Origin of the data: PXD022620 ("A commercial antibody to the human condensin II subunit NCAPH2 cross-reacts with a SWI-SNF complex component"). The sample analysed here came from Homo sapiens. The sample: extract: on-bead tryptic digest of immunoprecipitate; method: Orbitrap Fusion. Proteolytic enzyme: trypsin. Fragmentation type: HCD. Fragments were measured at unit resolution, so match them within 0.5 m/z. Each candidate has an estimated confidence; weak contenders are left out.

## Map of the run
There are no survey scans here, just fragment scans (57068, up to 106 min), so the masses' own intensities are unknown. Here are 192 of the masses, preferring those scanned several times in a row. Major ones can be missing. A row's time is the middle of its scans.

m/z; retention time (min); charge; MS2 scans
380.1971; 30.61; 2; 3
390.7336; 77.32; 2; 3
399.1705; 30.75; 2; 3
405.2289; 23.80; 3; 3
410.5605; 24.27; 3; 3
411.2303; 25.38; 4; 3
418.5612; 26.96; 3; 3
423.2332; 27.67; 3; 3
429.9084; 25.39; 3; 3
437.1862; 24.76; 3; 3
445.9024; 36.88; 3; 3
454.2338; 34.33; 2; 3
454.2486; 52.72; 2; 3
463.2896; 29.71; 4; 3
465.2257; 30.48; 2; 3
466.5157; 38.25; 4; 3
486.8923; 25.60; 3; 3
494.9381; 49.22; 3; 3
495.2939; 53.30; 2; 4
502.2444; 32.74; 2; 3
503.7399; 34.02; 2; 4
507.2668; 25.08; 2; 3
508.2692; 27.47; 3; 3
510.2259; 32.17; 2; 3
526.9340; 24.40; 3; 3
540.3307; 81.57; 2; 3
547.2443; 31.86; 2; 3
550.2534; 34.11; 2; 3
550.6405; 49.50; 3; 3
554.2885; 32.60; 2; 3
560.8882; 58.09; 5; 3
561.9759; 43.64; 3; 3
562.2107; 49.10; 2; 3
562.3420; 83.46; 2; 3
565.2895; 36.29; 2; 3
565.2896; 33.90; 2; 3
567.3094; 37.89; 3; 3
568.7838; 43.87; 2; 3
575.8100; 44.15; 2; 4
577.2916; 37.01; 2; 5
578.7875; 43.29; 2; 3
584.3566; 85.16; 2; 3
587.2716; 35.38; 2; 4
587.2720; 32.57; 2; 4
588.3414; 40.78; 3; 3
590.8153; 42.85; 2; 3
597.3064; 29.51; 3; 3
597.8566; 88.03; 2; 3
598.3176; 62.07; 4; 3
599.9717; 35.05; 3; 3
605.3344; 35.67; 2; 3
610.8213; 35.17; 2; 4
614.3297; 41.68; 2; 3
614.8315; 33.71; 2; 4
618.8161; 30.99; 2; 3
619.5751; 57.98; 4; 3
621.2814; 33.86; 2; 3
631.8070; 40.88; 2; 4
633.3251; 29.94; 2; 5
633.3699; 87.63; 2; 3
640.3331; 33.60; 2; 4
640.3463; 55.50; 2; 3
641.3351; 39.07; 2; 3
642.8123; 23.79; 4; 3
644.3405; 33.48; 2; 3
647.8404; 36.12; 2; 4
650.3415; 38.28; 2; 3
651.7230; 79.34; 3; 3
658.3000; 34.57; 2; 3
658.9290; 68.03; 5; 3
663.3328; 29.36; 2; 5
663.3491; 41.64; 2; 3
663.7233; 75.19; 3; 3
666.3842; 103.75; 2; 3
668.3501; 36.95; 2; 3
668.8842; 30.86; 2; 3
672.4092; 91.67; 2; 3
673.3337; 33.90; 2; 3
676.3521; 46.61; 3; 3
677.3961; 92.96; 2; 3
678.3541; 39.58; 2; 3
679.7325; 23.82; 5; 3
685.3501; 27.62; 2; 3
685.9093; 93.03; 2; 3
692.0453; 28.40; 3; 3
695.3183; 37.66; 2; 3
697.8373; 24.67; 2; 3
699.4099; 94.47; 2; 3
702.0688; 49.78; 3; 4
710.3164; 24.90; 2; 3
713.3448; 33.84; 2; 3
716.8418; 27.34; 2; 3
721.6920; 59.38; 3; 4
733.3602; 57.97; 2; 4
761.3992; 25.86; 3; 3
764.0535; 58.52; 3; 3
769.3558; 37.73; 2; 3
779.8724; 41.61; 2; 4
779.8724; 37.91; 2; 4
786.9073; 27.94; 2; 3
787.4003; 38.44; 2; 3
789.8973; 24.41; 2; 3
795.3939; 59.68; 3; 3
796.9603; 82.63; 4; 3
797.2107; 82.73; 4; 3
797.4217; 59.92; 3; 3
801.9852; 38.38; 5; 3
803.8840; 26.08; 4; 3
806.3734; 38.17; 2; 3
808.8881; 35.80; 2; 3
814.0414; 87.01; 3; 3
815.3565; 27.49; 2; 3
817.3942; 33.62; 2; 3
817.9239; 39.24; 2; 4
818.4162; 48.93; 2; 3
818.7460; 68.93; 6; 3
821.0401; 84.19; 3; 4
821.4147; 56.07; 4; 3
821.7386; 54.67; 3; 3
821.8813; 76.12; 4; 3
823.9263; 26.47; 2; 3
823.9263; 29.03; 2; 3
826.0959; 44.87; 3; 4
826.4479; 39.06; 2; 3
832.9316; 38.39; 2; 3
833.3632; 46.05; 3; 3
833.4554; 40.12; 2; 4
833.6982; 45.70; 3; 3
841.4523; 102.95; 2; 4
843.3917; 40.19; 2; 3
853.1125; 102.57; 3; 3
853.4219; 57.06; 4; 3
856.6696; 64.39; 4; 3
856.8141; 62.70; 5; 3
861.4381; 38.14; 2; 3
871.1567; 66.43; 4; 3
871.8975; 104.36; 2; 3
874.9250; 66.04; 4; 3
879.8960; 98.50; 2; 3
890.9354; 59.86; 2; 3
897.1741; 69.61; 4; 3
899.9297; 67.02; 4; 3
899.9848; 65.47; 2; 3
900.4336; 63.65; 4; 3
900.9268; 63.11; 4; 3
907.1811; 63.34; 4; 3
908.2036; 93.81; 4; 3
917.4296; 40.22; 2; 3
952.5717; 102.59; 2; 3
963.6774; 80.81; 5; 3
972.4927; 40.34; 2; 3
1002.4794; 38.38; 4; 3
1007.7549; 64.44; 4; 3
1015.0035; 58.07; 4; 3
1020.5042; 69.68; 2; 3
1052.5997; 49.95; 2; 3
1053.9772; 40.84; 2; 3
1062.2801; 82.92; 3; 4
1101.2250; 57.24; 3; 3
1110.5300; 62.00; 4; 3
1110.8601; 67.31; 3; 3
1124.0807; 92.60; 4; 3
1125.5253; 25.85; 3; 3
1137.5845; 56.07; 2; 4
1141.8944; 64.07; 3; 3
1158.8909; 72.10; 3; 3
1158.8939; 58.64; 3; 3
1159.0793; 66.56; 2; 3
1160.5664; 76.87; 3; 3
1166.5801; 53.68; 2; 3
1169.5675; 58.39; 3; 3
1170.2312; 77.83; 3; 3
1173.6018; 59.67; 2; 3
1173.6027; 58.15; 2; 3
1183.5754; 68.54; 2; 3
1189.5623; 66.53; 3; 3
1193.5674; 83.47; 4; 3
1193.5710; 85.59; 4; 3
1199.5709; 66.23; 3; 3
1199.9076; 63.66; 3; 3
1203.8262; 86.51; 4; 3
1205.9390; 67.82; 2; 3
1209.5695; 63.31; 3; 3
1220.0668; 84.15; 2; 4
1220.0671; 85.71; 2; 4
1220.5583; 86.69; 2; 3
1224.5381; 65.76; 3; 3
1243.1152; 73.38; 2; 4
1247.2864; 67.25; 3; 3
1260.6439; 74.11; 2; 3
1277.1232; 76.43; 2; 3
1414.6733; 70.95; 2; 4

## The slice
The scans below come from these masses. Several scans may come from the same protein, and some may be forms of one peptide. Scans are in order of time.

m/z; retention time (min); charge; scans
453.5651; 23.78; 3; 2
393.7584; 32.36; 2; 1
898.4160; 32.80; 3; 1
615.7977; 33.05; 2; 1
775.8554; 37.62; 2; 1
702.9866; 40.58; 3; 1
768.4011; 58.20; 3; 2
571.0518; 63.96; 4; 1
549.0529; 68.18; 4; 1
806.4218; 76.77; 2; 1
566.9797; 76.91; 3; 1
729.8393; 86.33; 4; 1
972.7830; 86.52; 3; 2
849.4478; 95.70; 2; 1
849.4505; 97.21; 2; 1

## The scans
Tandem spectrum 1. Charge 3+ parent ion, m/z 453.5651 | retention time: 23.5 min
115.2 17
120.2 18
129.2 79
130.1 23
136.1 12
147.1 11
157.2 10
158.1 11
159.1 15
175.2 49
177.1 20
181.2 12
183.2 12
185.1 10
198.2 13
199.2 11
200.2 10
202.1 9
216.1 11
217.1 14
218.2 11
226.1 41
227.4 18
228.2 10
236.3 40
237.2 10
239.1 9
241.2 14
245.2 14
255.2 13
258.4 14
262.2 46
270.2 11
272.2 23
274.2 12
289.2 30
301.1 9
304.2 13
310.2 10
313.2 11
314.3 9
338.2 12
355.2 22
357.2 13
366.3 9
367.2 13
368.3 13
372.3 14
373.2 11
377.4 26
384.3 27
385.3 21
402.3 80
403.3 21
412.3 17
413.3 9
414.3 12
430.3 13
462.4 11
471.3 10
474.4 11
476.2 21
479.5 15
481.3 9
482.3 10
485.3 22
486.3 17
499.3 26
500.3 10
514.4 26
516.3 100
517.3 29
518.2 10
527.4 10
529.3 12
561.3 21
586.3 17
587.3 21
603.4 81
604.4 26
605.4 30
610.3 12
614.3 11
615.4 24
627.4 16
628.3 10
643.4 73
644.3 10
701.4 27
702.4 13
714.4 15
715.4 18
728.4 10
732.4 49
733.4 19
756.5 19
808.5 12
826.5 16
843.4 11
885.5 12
Rank 1: KSWPQESNLNR
Match probability: 99%
Interpreted peaks:
175.2  y1 +R
289.2  y2 +N
516.3  y4 +NL
603.4  y5 +S
732.4  y6 +E
216.1  b2 +KS
499.3  b4 +WP
627.4  b5 +Q
756.5  b6 +E
843.4  b7 +S
157.2  y1-H2O
158.1  y1-NH3
272.2  y2-NH3
198.2  b2-H2O
481.3  b4-H2O
482.3  b4-NH3
384.3  b3-H2O or y3-H2O
402.3  y3 or b3
479.5  y8++ or b8++
159.1  imm W
500.3  b4 13C
517.3  y4 13C
604.4  y5 13C
733.4  y6 13C

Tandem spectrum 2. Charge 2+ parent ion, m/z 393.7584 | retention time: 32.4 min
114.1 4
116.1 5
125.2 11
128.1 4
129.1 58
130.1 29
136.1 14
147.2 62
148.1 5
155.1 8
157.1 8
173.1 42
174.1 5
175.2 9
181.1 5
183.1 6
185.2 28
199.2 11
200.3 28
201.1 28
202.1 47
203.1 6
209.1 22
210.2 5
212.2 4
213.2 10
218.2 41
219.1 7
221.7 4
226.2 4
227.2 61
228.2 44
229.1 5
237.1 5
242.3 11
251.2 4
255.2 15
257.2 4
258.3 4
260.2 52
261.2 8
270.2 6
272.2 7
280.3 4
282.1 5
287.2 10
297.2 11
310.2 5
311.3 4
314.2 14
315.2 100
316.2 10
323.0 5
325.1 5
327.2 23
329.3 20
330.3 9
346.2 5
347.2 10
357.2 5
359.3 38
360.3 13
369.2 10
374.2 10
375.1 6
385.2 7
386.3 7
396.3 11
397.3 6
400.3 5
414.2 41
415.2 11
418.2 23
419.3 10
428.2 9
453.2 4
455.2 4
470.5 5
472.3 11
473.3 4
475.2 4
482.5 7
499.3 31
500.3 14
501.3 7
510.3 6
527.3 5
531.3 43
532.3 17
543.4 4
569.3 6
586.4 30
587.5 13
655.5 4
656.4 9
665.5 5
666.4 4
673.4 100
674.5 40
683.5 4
Rank 1: LSNIVLK
Match probability: 99%
Interpreted peaks:
147.2  y1 +K
260.2  y2 +L
359.3  y3 +V
472.3  y4 +I
586.4  y5 +N
673.4  y6 +S
201.1  b2 +LS
315.2  b3 +N
428.2  b4 +I
527.3  b5 +V
129.1  y1-H2O
655.5  y6-H2O
656.4  y6-NH3
183.1  b2-H2O
297.2  b3-H2O
510.3  b5-NH3
173.1  a2
287.2  a3
360.3  y3 13C
473.3  y4 13C
587.5  y5 13C
674.5  y6 13C

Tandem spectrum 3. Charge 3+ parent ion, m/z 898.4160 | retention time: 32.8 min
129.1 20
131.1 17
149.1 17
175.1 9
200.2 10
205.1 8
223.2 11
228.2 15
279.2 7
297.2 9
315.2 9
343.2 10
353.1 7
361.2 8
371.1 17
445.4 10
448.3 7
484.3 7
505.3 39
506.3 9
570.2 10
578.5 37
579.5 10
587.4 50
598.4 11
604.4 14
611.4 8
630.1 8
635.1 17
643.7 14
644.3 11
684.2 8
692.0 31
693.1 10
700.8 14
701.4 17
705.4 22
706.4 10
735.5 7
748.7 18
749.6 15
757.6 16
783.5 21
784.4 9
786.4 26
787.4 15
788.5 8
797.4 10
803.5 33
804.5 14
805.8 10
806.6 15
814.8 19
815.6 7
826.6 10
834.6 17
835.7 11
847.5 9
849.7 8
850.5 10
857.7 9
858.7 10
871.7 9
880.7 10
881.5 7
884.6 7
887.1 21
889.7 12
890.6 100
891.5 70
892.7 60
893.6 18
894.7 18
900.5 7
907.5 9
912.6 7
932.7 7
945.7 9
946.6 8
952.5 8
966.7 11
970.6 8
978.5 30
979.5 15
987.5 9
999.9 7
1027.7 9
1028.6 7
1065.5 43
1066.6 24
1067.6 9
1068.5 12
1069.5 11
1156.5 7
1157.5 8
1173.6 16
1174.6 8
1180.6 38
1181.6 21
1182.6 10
Rank 1: QTSNRSEPSGEINIDSSGETVGSGER
Match probability: 99%
Interpreted peaks:
175.1  y1 +R
361.2  y3 +GE
448.3  y4 +S
505.3  y5 +G
604.4  y6 +V
705.4  y7 +T
834.6  y8 +E
891.5  y9 +G
978.5  y10 +S
1065.5  y11 +S
1180.6  y12 +D
803.5  b7
900.5  b8 +P
987.5  b9 +S
1173.6  b11 +GE
700.8  b13++ +IN
757.6  b14++ +I
858.7  b16++ +DS
786.4  b7-NH3
1156.5  b11-NH3
692.0  b13-H2O++
587.4  b5 or b11++
506.3  y5 13C
706.4  y7 13C
787.4  b7-NH3 13C
804.5  b7 13C
835.7  y8 13C
979.5  y10 13C
1066.6  y11 13C
1174.6  b11 13C
1181.6  y12 13C

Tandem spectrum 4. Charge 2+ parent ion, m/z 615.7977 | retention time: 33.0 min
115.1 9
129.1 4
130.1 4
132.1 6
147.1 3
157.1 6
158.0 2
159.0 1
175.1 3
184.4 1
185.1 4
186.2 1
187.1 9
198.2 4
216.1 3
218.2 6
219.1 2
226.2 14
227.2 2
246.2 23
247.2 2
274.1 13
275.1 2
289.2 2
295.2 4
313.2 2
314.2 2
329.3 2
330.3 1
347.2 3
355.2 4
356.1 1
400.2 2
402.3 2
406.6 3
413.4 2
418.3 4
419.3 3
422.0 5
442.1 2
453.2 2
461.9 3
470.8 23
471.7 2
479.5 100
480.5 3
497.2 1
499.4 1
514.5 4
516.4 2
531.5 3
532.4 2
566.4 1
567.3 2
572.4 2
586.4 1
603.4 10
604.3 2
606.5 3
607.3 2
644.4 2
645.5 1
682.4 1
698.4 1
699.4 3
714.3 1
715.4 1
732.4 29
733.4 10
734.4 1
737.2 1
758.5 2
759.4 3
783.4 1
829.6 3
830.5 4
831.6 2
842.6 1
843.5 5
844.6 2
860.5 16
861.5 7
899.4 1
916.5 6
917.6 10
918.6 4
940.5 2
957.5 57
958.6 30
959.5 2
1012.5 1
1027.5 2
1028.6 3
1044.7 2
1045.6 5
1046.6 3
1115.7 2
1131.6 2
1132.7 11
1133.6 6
Compared with scan 1, the neutral mass is about 128.09 Da lighter. Shared peaks include scan 1's y1, y4, y5 and y6.
Rank 1: SWPQESNLNR
Match probability: 99%
Interpreted peaks:
175.1  y1 +R
516.4  y4 +NLN
603.4  y5 +S
732.4  y6 +E
860.5  y7 +Q
957.5  y8 +P
479.5  y8++
274.1  b2 +SW
157.1  y1-H2O
843.5  y7-NH3
246.2  a2
1028.6  a9
604.3  y5 13C
733.4  y6 13C
844.6  y7-NH3 13C
861.5  y7 13C
958.6  y8 13C

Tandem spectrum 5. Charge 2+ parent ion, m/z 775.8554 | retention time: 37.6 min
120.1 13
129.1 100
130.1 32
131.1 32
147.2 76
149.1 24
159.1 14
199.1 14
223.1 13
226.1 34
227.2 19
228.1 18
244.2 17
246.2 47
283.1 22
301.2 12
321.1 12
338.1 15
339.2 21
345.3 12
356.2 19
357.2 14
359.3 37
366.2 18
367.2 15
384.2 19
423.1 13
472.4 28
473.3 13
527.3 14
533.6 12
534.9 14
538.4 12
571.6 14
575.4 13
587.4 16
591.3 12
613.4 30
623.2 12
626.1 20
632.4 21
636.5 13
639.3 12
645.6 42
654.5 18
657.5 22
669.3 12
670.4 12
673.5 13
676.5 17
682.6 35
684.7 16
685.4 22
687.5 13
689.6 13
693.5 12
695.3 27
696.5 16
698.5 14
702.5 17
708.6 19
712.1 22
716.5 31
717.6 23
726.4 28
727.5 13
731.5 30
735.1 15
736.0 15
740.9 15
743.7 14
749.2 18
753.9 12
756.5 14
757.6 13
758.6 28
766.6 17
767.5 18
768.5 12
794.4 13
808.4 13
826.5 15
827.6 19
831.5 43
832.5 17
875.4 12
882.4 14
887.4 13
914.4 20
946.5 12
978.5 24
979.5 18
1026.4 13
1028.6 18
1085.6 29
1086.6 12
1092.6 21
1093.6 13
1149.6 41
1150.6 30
Rank 1: ENGTGNM[+15.9949]DEDLLVK
Match probability: 99%
Interpreted peaks:
147.2  y1 +K
246.2  y2 +V
359.3  y3 +L
472.4  y4 +L
587.4  y5 +D
716.5  y6 +E
831.5  y7 +D
978.5  y8 +M[+15.9949]
1092.6  y9 +N
1149.6  y10 +G
575.4  y10++
654.5  y12++ +GT
244.2  b2 +EN
301.2  b3 +G
129.1  y1-H2O
698.5  y6-H2O
226.1  b2-H2O
283.1  b3-H2O
384.2  b4-H2O
832.5  y7 13C
979.5  y8 13C
1093.6  y9 13C
1150.6  y10 13C

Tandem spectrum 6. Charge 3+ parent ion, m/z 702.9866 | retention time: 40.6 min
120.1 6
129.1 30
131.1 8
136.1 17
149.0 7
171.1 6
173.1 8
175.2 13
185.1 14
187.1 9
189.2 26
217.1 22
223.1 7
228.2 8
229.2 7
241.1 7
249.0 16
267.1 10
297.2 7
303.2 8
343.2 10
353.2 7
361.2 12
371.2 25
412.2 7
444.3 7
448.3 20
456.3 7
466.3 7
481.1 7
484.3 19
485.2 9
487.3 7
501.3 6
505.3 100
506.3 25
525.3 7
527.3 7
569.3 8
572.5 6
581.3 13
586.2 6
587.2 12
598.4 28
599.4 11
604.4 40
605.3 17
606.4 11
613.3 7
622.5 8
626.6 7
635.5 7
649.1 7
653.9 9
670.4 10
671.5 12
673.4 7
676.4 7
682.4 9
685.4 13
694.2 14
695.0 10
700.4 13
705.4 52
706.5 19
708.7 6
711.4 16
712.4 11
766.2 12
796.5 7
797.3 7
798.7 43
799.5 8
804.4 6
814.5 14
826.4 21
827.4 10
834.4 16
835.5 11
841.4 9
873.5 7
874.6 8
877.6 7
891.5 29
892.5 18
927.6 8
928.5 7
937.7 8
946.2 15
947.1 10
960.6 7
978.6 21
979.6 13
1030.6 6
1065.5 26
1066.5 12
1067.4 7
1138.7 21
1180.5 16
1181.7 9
Compared with scan 3, this peptide measures about 586.29 Da lighter. The peaks in common include that scan's y5, y6, y7, y8, y9, y10, y11 and y12. Shifted by that mass: scan 3's b7 to 217.1 (b2 here), b11 to 587.2 (b6 here).
Rank 1: SEPSGEINIDSSGETVGSGER
Match probability: 99%
Interpreted peaks:
175.2  y1 +R
361.2  y3 +GE
448.3  y4 +S
505.3  y5 +G
604.4  y6 +V
705.4  y7 +T
353.2  y7++
834.4  y8 +E
891.5  y9 +G
978.6  y10 +S
1065.5  y11 +S
1180.5  y12 +D
946.2  y19++
217.1  b2 +SE
587.2  b6
700.4  b7 +I
814.5  b8 +N
927.6  b9 +I
343.2  y3-H2O
487.3  y5-H2O
873.5  y9-H2O
569.3  b6-H2O
682.4  b7-H2O
796.5  b8-H2O
797.3  b8-NH3
189.2  a2
506.3  y5 13C
605.3  y6 13C
706.5  y7 13C
835.5  y8 13C
892.5  y9 13C
979.6  y10 13C
1066.5  y11 13C
1181.7  y12 13C

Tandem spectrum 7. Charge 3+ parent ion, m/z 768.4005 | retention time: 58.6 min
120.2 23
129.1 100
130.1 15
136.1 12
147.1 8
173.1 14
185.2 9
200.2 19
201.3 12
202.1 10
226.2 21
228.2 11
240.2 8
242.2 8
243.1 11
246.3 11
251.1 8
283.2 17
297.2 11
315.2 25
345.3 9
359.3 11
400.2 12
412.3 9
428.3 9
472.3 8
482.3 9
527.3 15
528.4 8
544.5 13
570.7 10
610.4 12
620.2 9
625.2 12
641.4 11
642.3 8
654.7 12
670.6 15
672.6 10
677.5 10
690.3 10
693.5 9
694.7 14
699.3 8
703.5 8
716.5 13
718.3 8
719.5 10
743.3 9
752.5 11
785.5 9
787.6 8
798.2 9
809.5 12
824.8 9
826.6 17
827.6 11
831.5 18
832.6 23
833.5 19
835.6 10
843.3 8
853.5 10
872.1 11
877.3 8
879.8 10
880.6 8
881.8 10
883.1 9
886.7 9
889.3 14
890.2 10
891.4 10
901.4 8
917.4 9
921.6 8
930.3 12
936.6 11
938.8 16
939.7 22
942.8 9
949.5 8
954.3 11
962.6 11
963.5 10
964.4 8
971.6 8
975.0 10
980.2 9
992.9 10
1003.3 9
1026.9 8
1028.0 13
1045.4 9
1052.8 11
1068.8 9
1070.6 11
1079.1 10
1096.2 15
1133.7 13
Relative to scan 2, the neutral mass is about 1516.68 Da heavier. Shared peaks include scan 2's b3, b4, b5 and y1.
Rank 1: LSNIVLKEN[+0.9840]GTGNMDEDLLVK
Match probability: 85%
Not ruled out: LSNIVLKENGTGN[+0.9840]MDEDLLVK [5%]
Interpreted peaks (top candidate):
147.1  y1 +K
246.3  y2 +V
359.3  y3 +L
472.3  y4 +L
716.5  y6 +ED
831.5  y7 +D
962.6  y8 +M
1133.7  y10 +GN
832.6  y15++
889.3  y16++ +L
938.8  y17++ +V
315.2  b3 +LSN
428.3  b4 +I
527.3  b5 +V
1079.1  b20++
129.1  y1-H2O
297.2  b3-H2O

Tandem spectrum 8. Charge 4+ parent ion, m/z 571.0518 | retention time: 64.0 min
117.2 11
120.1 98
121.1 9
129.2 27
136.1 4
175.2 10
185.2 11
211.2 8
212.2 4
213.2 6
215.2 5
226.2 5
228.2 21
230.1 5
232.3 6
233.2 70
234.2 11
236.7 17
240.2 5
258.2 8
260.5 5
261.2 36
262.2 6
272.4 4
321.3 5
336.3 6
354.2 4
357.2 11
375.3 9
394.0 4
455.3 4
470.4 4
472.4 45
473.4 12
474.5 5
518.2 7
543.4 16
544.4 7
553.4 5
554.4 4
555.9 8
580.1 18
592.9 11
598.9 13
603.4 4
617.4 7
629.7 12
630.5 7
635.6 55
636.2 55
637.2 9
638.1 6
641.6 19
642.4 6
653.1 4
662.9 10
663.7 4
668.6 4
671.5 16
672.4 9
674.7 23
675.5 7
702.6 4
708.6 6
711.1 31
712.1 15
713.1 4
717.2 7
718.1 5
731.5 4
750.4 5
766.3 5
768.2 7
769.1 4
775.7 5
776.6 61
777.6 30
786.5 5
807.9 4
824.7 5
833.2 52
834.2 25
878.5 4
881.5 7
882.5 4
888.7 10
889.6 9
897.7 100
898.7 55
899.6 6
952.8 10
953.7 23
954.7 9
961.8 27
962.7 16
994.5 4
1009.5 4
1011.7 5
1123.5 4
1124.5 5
Rank 1: FLVQEIMFDRCLDKAPTVR
Match probability: 90%
Interpreted peaks:
175.2  y1 +R
375.3  y3 +TV
472.4  y4 +P
236.7  y4++
543.4  y5 +A
671.5  y6 +K
786.5  y7 +D
580.1  y10++ +RCL
711.1  y12++ +FD
776.6  y13++ +M
833.2  y14++ +I
897.7  y15++ +E
598.9  y15+++
961.8  y16++ +Q
641.6  y16+++
674.7  y17+++ +V
261.2  b2 +FL
617.4  b5 +VQE
1123.5  b9
357.2  y3-H2O
455.3  y4-NH3
888.7  y15-H2O++
233.2  a2
120.1  imm F
473.4  y4 13C
544.4  y5 13C
672.4  y6 13C

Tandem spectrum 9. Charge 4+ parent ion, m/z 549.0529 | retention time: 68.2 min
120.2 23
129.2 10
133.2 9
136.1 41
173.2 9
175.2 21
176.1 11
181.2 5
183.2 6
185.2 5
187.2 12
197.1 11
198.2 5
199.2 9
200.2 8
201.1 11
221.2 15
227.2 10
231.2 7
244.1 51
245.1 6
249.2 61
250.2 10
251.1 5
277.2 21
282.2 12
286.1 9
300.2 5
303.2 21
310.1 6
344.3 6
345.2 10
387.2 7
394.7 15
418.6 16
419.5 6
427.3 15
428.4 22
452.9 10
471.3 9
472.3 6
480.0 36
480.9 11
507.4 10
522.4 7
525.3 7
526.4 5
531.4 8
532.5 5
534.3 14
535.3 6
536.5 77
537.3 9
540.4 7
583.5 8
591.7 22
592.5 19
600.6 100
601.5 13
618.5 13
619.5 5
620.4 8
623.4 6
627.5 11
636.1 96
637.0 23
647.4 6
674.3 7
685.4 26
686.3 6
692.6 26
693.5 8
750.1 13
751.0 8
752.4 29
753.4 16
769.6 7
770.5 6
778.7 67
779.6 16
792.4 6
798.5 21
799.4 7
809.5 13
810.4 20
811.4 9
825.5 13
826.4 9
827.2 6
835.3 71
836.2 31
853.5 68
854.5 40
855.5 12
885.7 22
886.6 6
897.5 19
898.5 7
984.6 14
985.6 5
Rank 1: YIFTLGDIAQLCPARVEKR
Match probability: 90%
Interpreted peaks:
175.2  y1 +R
303.2  y2 +K
531.4  y4 +VE
344.3  y5++ +R
428.4  y7++ +PA
480.0  y8++ +C
536.5  y9++ +L
600.6  y10++ +Q
636.1  y11++ +A
692.6  y12++ +I
750.1  y13++ +D
778.7  y14++ +G
835.3  y15++ +L
885.7  y16++ +T
277.2  b2 +YI
525.3  b4 +FT
810.4  b7 +LGD
618.5  b11++
620.4  b5-H2O
792.4  b7-H2O
249.2  a2
120.2  imm F
136.1  imm Y
811.4  b7 13C

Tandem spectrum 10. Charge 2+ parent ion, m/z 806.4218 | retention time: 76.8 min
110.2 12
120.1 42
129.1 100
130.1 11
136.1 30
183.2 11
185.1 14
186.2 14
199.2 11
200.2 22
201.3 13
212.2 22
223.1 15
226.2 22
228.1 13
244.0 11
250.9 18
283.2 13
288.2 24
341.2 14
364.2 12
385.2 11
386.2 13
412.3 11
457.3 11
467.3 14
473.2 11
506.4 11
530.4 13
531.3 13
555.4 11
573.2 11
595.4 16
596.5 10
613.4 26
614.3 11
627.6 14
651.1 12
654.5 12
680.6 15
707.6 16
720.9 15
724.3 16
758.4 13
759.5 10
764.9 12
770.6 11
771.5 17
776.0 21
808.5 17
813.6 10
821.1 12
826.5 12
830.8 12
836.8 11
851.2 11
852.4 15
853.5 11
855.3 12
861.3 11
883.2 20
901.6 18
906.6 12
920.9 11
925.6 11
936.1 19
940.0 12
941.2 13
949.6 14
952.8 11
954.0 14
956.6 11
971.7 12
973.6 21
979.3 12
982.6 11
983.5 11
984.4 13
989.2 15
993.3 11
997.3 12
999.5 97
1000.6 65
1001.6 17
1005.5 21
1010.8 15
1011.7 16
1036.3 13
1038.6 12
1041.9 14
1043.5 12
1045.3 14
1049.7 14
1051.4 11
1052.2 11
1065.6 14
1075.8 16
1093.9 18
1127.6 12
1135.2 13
Rank 1: GLGSGLQPWCPLDLR
Match probability: 90%
Interpreted peaks:
288.2  y2 +LR
999.5  y8
1127.6  y9 +Q
386.2  y3-NH3
467.3  b6-H2O
200.2  a3
457.3  a6
595.4  b7-H2O or y5-H2O
613.4  y5 or b7
1000.6  y8 13C

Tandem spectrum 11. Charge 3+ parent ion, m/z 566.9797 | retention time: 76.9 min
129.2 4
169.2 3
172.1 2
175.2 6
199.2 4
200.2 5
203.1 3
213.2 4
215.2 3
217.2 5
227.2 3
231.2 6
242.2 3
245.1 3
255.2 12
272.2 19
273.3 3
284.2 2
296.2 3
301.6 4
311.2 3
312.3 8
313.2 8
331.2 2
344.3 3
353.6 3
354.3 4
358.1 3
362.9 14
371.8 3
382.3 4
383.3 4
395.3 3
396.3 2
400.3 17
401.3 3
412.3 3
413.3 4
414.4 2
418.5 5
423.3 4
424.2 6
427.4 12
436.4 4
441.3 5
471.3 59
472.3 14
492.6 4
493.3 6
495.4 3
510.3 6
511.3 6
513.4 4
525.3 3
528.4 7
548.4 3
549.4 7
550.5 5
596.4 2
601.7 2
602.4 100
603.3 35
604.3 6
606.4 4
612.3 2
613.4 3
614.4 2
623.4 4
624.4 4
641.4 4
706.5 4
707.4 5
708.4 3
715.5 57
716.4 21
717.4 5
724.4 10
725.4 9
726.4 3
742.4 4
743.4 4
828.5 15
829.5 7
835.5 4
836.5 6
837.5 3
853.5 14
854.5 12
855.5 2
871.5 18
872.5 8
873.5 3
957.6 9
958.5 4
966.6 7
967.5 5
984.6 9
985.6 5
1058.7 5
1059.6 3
Rank 1: QALQSLTELLMAQPR
Match probability: 99%
Interpreted peaks:
175.2  y1 +R
272.2  y2 +P
400.3  y3 +Q
471.3  y4 +A
602.4  y5 +M
715.5  y6 +L
828.5  y7 +L
957.6  y8 +E
1058.7  y9 +T
200.2  b2 +QA
313.2  b3 +L
441.3  b4 +Q
528.4  b5 +S
641.4  b6 +L
742.4  b7 +T
871.5  b8 +E
984.6  b9 +L
255.2  y2-NH3
296.2  b3-NH3
424.2  b4-NH3
510.3  b5-H2O
623.4  b6-H2O
724.4  b7-H2O
362.9  b7-H2O++
853.5  b8-H2O
427.4  b8-H2O++
172.1  a2
401.3  y3 13C
472.3  y4 13C
603.3  y5 13C
716.4  y6 13C
829.5  y7 13C
872.5  b8 13C
958.5  y8 13C
985.6  b9 13C
1059.6  y9 13C

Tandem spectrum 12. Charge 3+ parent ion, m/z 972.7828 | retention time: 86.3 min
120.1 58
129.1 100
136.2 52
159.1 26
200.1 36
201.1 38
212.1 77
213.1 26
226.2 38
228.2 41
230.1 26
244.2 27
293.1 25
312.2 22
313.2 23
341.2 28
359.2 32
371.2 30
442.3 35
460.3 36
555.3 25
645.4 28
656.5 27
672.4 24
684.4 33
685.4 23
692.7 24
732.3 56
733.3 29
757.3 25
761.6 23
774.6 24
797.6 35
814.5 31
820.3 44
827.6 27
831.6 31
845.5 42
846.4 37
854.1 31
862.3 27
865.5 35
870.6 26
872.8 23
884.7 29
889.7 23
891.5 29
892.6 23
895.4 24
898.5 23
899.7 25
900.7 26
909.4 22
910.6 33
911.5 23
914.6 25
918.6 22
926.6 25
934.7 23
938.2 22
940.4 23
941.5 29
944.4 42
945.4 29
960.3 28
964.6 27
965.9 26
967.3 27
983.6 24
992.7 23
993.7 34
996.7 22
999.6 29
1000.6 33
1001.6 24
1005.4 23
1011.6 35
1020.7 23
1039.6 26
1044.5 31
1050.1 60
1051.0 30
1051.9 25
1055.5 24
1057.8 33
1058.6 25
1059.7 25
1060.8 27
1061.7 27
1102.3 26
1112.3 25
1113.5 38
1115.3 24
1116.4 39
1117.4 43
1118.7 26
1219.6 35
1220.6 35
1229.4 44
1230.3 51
Rank 1: ASAETPAEEQELLTQVCGDVLSTCEHR
Match probability: 90%
Interpreted peaks:
312.2  y2 +HR
645.4  y5 +TCE
732.3  y6 +S
845.5  y7 +L
944.4  y8 +V
1116.4  y10 +GD
1219.6  y11 +C
774.6  y14++ +TQV
1229.4  y22++
159.1  b2 +AS
230.1  b3 +A
359.2  b4 +E
460.3  b5 +T
757.3  b8 +PAE
212.1  b3-H2O
341.2  b4-H2O
733.3  y6 13C
945.4  y8 13C

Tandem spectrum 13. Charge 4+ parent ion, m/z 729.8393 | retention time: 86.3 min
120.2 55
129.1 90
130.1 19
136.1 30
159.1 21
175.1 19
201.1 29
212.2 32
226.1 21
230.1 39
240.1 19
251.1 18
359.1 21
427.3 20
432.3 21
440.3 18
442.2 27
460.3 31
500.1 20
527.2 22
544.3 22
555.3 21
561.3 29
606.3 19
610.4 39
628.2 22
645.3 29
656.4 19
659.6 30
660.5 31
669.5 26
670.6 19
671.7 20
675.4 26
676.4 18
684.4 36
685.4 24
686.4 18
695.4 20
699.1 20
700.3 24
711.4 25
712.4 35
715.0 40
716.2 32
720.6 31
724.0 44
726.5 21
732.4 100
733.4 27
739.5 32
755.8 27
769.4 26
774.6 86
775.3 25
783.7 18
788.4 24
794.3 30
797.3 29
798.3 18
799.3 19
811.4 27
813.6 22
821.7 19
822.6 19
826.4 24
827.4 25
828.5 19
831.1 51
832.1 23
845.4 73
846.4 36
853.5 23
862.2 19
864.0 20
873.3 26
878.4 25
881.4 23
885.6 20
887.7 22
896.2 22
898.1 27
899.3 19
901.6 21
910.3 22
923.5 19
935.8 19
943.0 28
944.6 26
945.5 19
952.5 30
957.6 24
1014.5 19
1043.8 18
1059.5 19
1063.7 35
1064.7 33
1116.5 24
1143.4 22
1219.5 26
The same neutral mass as scan 12, in a different charge state and at about the same time. The peaks in common include that scan's b5, y5, y6, y7, y8, y10, y11 and y14++.
Rank 1: ASAETPAEEQELLTQVCGDVLSTCEHR
Match probability: 90%
Interpreted peaks:
175.1  y1 +R
544.3  y4 +CEH
645.3  y5 +T
732.4  y6 +S
845.4  y7 +L
944.6  y8 +V
1059.5  y9 +D
1116.5  y10 +G
1219.5  y11 +C
724.0  y13++ +QV
774.6  y14++ +T
831.1  y15++ +L
887.7  y16++ +L
159.1  b2 +AS
230.1  b3 +A
359.1  b4 +E
460.3  b5 +T
1014.5  b10
1143.4  b11 +E
827.4  y7-H2O
212.2  b3-H2O
442.2  b5-H2O
610.4  y11++ or b7-H2O
733.4  y6 13C
846.4  y7 13C
945.5  y8 13C

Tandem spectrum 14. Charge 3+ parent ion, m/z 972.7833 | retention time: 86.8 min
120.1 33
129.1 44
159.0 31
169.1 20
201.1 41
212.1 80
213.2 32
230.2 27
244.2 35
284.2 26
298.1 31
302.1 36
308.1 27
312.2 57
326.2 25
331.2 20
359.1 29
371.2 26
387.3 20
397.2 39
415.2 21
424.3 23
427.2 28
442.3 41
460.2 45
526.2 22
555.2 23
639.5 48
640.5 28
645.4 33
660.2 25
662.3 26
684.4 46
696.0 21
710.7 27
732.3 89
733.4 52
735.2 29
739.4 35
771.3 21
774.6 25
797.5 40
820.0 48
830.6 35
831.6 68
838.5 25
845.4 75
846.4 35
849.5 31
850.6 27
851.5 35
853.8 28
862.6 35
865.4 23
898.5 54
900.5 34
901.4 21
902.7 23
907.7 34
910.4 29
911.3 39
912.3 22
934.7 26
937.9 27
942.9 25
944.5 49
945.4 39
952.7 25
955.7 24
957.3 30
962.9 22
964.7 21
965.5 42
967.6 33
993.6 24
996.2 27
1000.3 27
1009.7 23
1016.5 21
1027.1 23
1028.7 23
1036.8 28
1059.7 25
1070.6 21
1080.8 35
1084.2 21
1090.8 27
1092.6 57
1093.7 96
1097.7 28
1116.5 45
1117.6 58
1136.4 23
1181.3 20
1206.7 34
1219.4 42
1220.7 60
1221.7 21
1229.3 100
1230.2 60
The same neutral mass as scan 13, at another charge and at about the same time. Recurring here: scan 13's b5, y5, y6, y7, y8, y10, y11 and y14++.
Rank 1: ASAETPAEEQELLTQVCGDVLSTCEHR
Match probability: 90%
Interpreted peaks:
312.2  y2 +HR
645.4  y5 +TCE
732.3  y6 +S
845.4  y7 +L
944.5  y8 +V
1116.5  y10 +GD
1219.4  y11 +C
774.6  y14++ +TQV
1080.8  y19++
1229.3  y22++ +PAE
820.0  y22+++
159.0  b2 +AS
230.2  b3 +A
359.1  b4 +E
460.2  b5 +T
849.5  b16++
1036.8  b20++
526.2  y4-H2O
212.1  b3-H2O
739.4  b8-H2O
1084.2  b21-H2O++
331.2  a4
733.4  y6 13C
846.4  y7 13C

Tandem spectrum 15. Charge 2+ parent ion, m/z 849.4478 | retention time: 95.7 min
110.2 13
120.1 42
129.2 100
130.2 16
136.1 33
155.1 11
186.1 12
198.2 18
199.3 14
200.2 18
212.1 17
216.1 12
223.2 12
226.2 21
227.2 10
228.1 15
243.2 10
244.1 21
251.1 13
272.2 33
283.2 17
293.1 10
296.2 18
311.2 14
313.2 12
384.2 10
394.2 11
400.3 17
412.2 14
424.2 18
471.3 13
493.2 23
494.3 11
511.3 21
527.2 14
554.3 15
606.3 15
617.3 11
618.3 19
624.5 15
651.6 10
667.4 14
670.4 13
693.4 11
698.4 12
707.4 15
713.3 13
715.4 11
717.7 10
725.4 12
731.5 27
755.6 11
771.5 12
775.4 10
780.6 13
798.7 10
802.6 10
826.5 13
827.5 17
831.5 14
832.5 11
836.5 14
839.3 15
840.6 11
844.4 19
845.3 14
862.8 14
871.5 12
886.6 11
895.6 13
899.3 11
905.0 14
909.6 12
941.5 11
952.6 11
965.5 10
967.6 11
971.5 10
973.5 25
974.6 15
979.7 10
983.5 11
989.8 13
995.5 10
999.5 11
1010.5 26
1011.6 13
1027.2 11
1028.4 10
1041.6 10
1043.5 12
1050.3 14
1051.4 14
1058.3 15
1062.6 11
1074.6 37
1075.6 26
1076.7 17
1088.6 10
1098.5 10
Relative to scan 11, the neutral mass is about 1.04 Da lighter. Recurring here: scan 11's y2, y3 and y4.
Rank 1: [-17.0265]-QALQSLTELLM[+15.9949]AQPR
Match probability: 99%
Interpreted peaks:
272.2  y2 +PR
400.3  y3 +Q
471.3  y4 +A
618.3  y5 +M[+15.9949]
731.5  y6 +L
844.4  y7 +L
973.5  y8 +E
1074.6  y9 +T
296.2  b3 +[-17.0265]-QAL
424.2  b4 +Q
511.3  b5 +S
624.5  b6 +L
725.4  b7 +T
967.6  b9 +EL
493.2  b5-H2O
606.3  b6-H2O
707.4  b7-H2O
1062.6  b10-H2O
155.1  a2
974.6  y8 13C
1075.6  y9 13C

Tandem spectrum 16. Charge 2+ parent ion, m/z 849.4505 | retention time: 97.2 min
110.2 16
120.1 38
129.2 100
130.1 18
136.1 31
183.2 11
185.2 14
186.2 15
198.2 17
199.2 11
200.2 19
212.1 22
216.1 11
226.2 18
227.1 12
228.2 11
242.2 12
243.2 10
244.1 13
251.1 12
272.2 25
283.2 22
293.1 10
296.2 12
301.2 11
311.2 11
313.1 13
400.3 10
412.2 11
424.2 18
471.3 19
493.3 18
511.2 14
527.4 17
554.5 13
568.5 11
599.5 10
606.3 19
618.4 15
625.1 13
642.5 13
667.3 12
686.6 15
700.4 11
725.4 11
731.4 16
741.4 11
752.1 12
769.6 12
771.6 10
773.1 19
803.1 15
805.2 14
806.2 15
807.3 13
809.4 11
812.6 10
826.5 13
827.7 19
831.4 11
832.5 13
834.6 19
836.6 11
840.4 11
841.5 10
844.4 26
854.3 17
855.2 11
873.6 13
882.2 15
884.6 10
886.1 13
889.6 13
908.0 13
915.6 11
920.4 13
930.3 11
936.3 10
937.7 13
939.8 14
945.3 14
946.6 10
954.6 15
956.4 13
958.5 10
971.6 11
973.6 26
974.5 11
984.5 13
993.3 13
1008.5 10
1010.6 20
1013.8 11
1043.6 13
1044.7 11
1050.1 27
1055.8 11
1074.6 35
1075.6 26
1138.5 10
Same precursor as scan 15, but 2 min later. Shared peaks include scan 15's y2, y3, y4, y5, y6, y7, y8 and y9.
Rank 1: [-17.0265]-QALQSLTELLM[+15.9949]AQPR
Match probability: 99%
Interpreted peaks:
272.2  y2 +PR
400.3  y3 +Q
471.3  y4 +A
618.4  y5 +M[+15.9949]
731.4  y6 +L
844.4  y7 +L
973.6  y8 +E
1074.6  y9 +T
183.2  b2 +[-17.0265]-QA
296.2  b3 +L
424.2  b4 +Q
511.2  b5 +S
725.4  b7 +LT
493.3  b5-H2O
606.3  b6-H2O
840.4  p-H2O++
974.5  y8 13C
1075.6  y9 13C

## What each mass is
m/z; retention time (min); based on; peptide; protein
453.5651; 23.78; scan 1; KSWPQESNLNR; NCAPD3
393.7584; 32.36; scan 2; LSNIVLK; NCAPD3 (or a close relative)
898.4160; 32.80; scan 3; QTSNRSEPSGEINIDSSGETVGSGER; NCAPD3
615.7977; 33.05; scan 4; SWPQESNLNR; NCAPD3
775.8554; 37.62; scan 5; ENGTGNM[+15.9949]DEDLLVK; NCAPD3
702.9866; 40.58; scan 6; SEPSGEINIDSSGETVGSGER; NCAPD3
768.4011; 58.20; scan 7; LSNIVLKEN[+0.9840]GTGNMDEDLLVK (site uncertain); NCAPD3
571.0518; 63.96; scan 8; FLVQEIMFDRCLDKAPTVR; NCAPD3
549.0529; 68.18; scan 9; YIFTLGDIAQLCPARVEKR; NCAPD3
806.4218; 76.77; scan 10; GLGSGLQPWCPLDLR; NCAPD3
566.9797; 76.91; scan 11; QALQSLTELLMAQPR; NCAPD3
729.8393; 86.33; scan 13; ASAETPAEEQELLTQVCGDVLSTCEHR; NCAPD3
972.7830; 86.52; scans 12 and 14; ASAETPAEEQELLTQVCGDVLSTCEHR; NCAPD3
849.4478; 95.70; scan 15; [-17.0265]-QALQSLTELLM[+15.9949]AQPR; NCAPD3
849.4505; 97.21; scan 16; [-17.0265]-QALQSLTELLM[+15.9949]AQPR; NCAPD3

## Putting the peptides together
- Scans 1, 2, 3, 4, 5, 6, 7, 8, 9, 10, 11, 12, 13, 14, 15 and 16: 12 peptides of Condensin-2 complex subunit D3 (NCAPD3, P42695). These scans cover residues 6-20, 149-159, 443-461, 515-540, 598-612 and 808-874 of its 1498 residues. 1 of the peptides could also come from a close relative.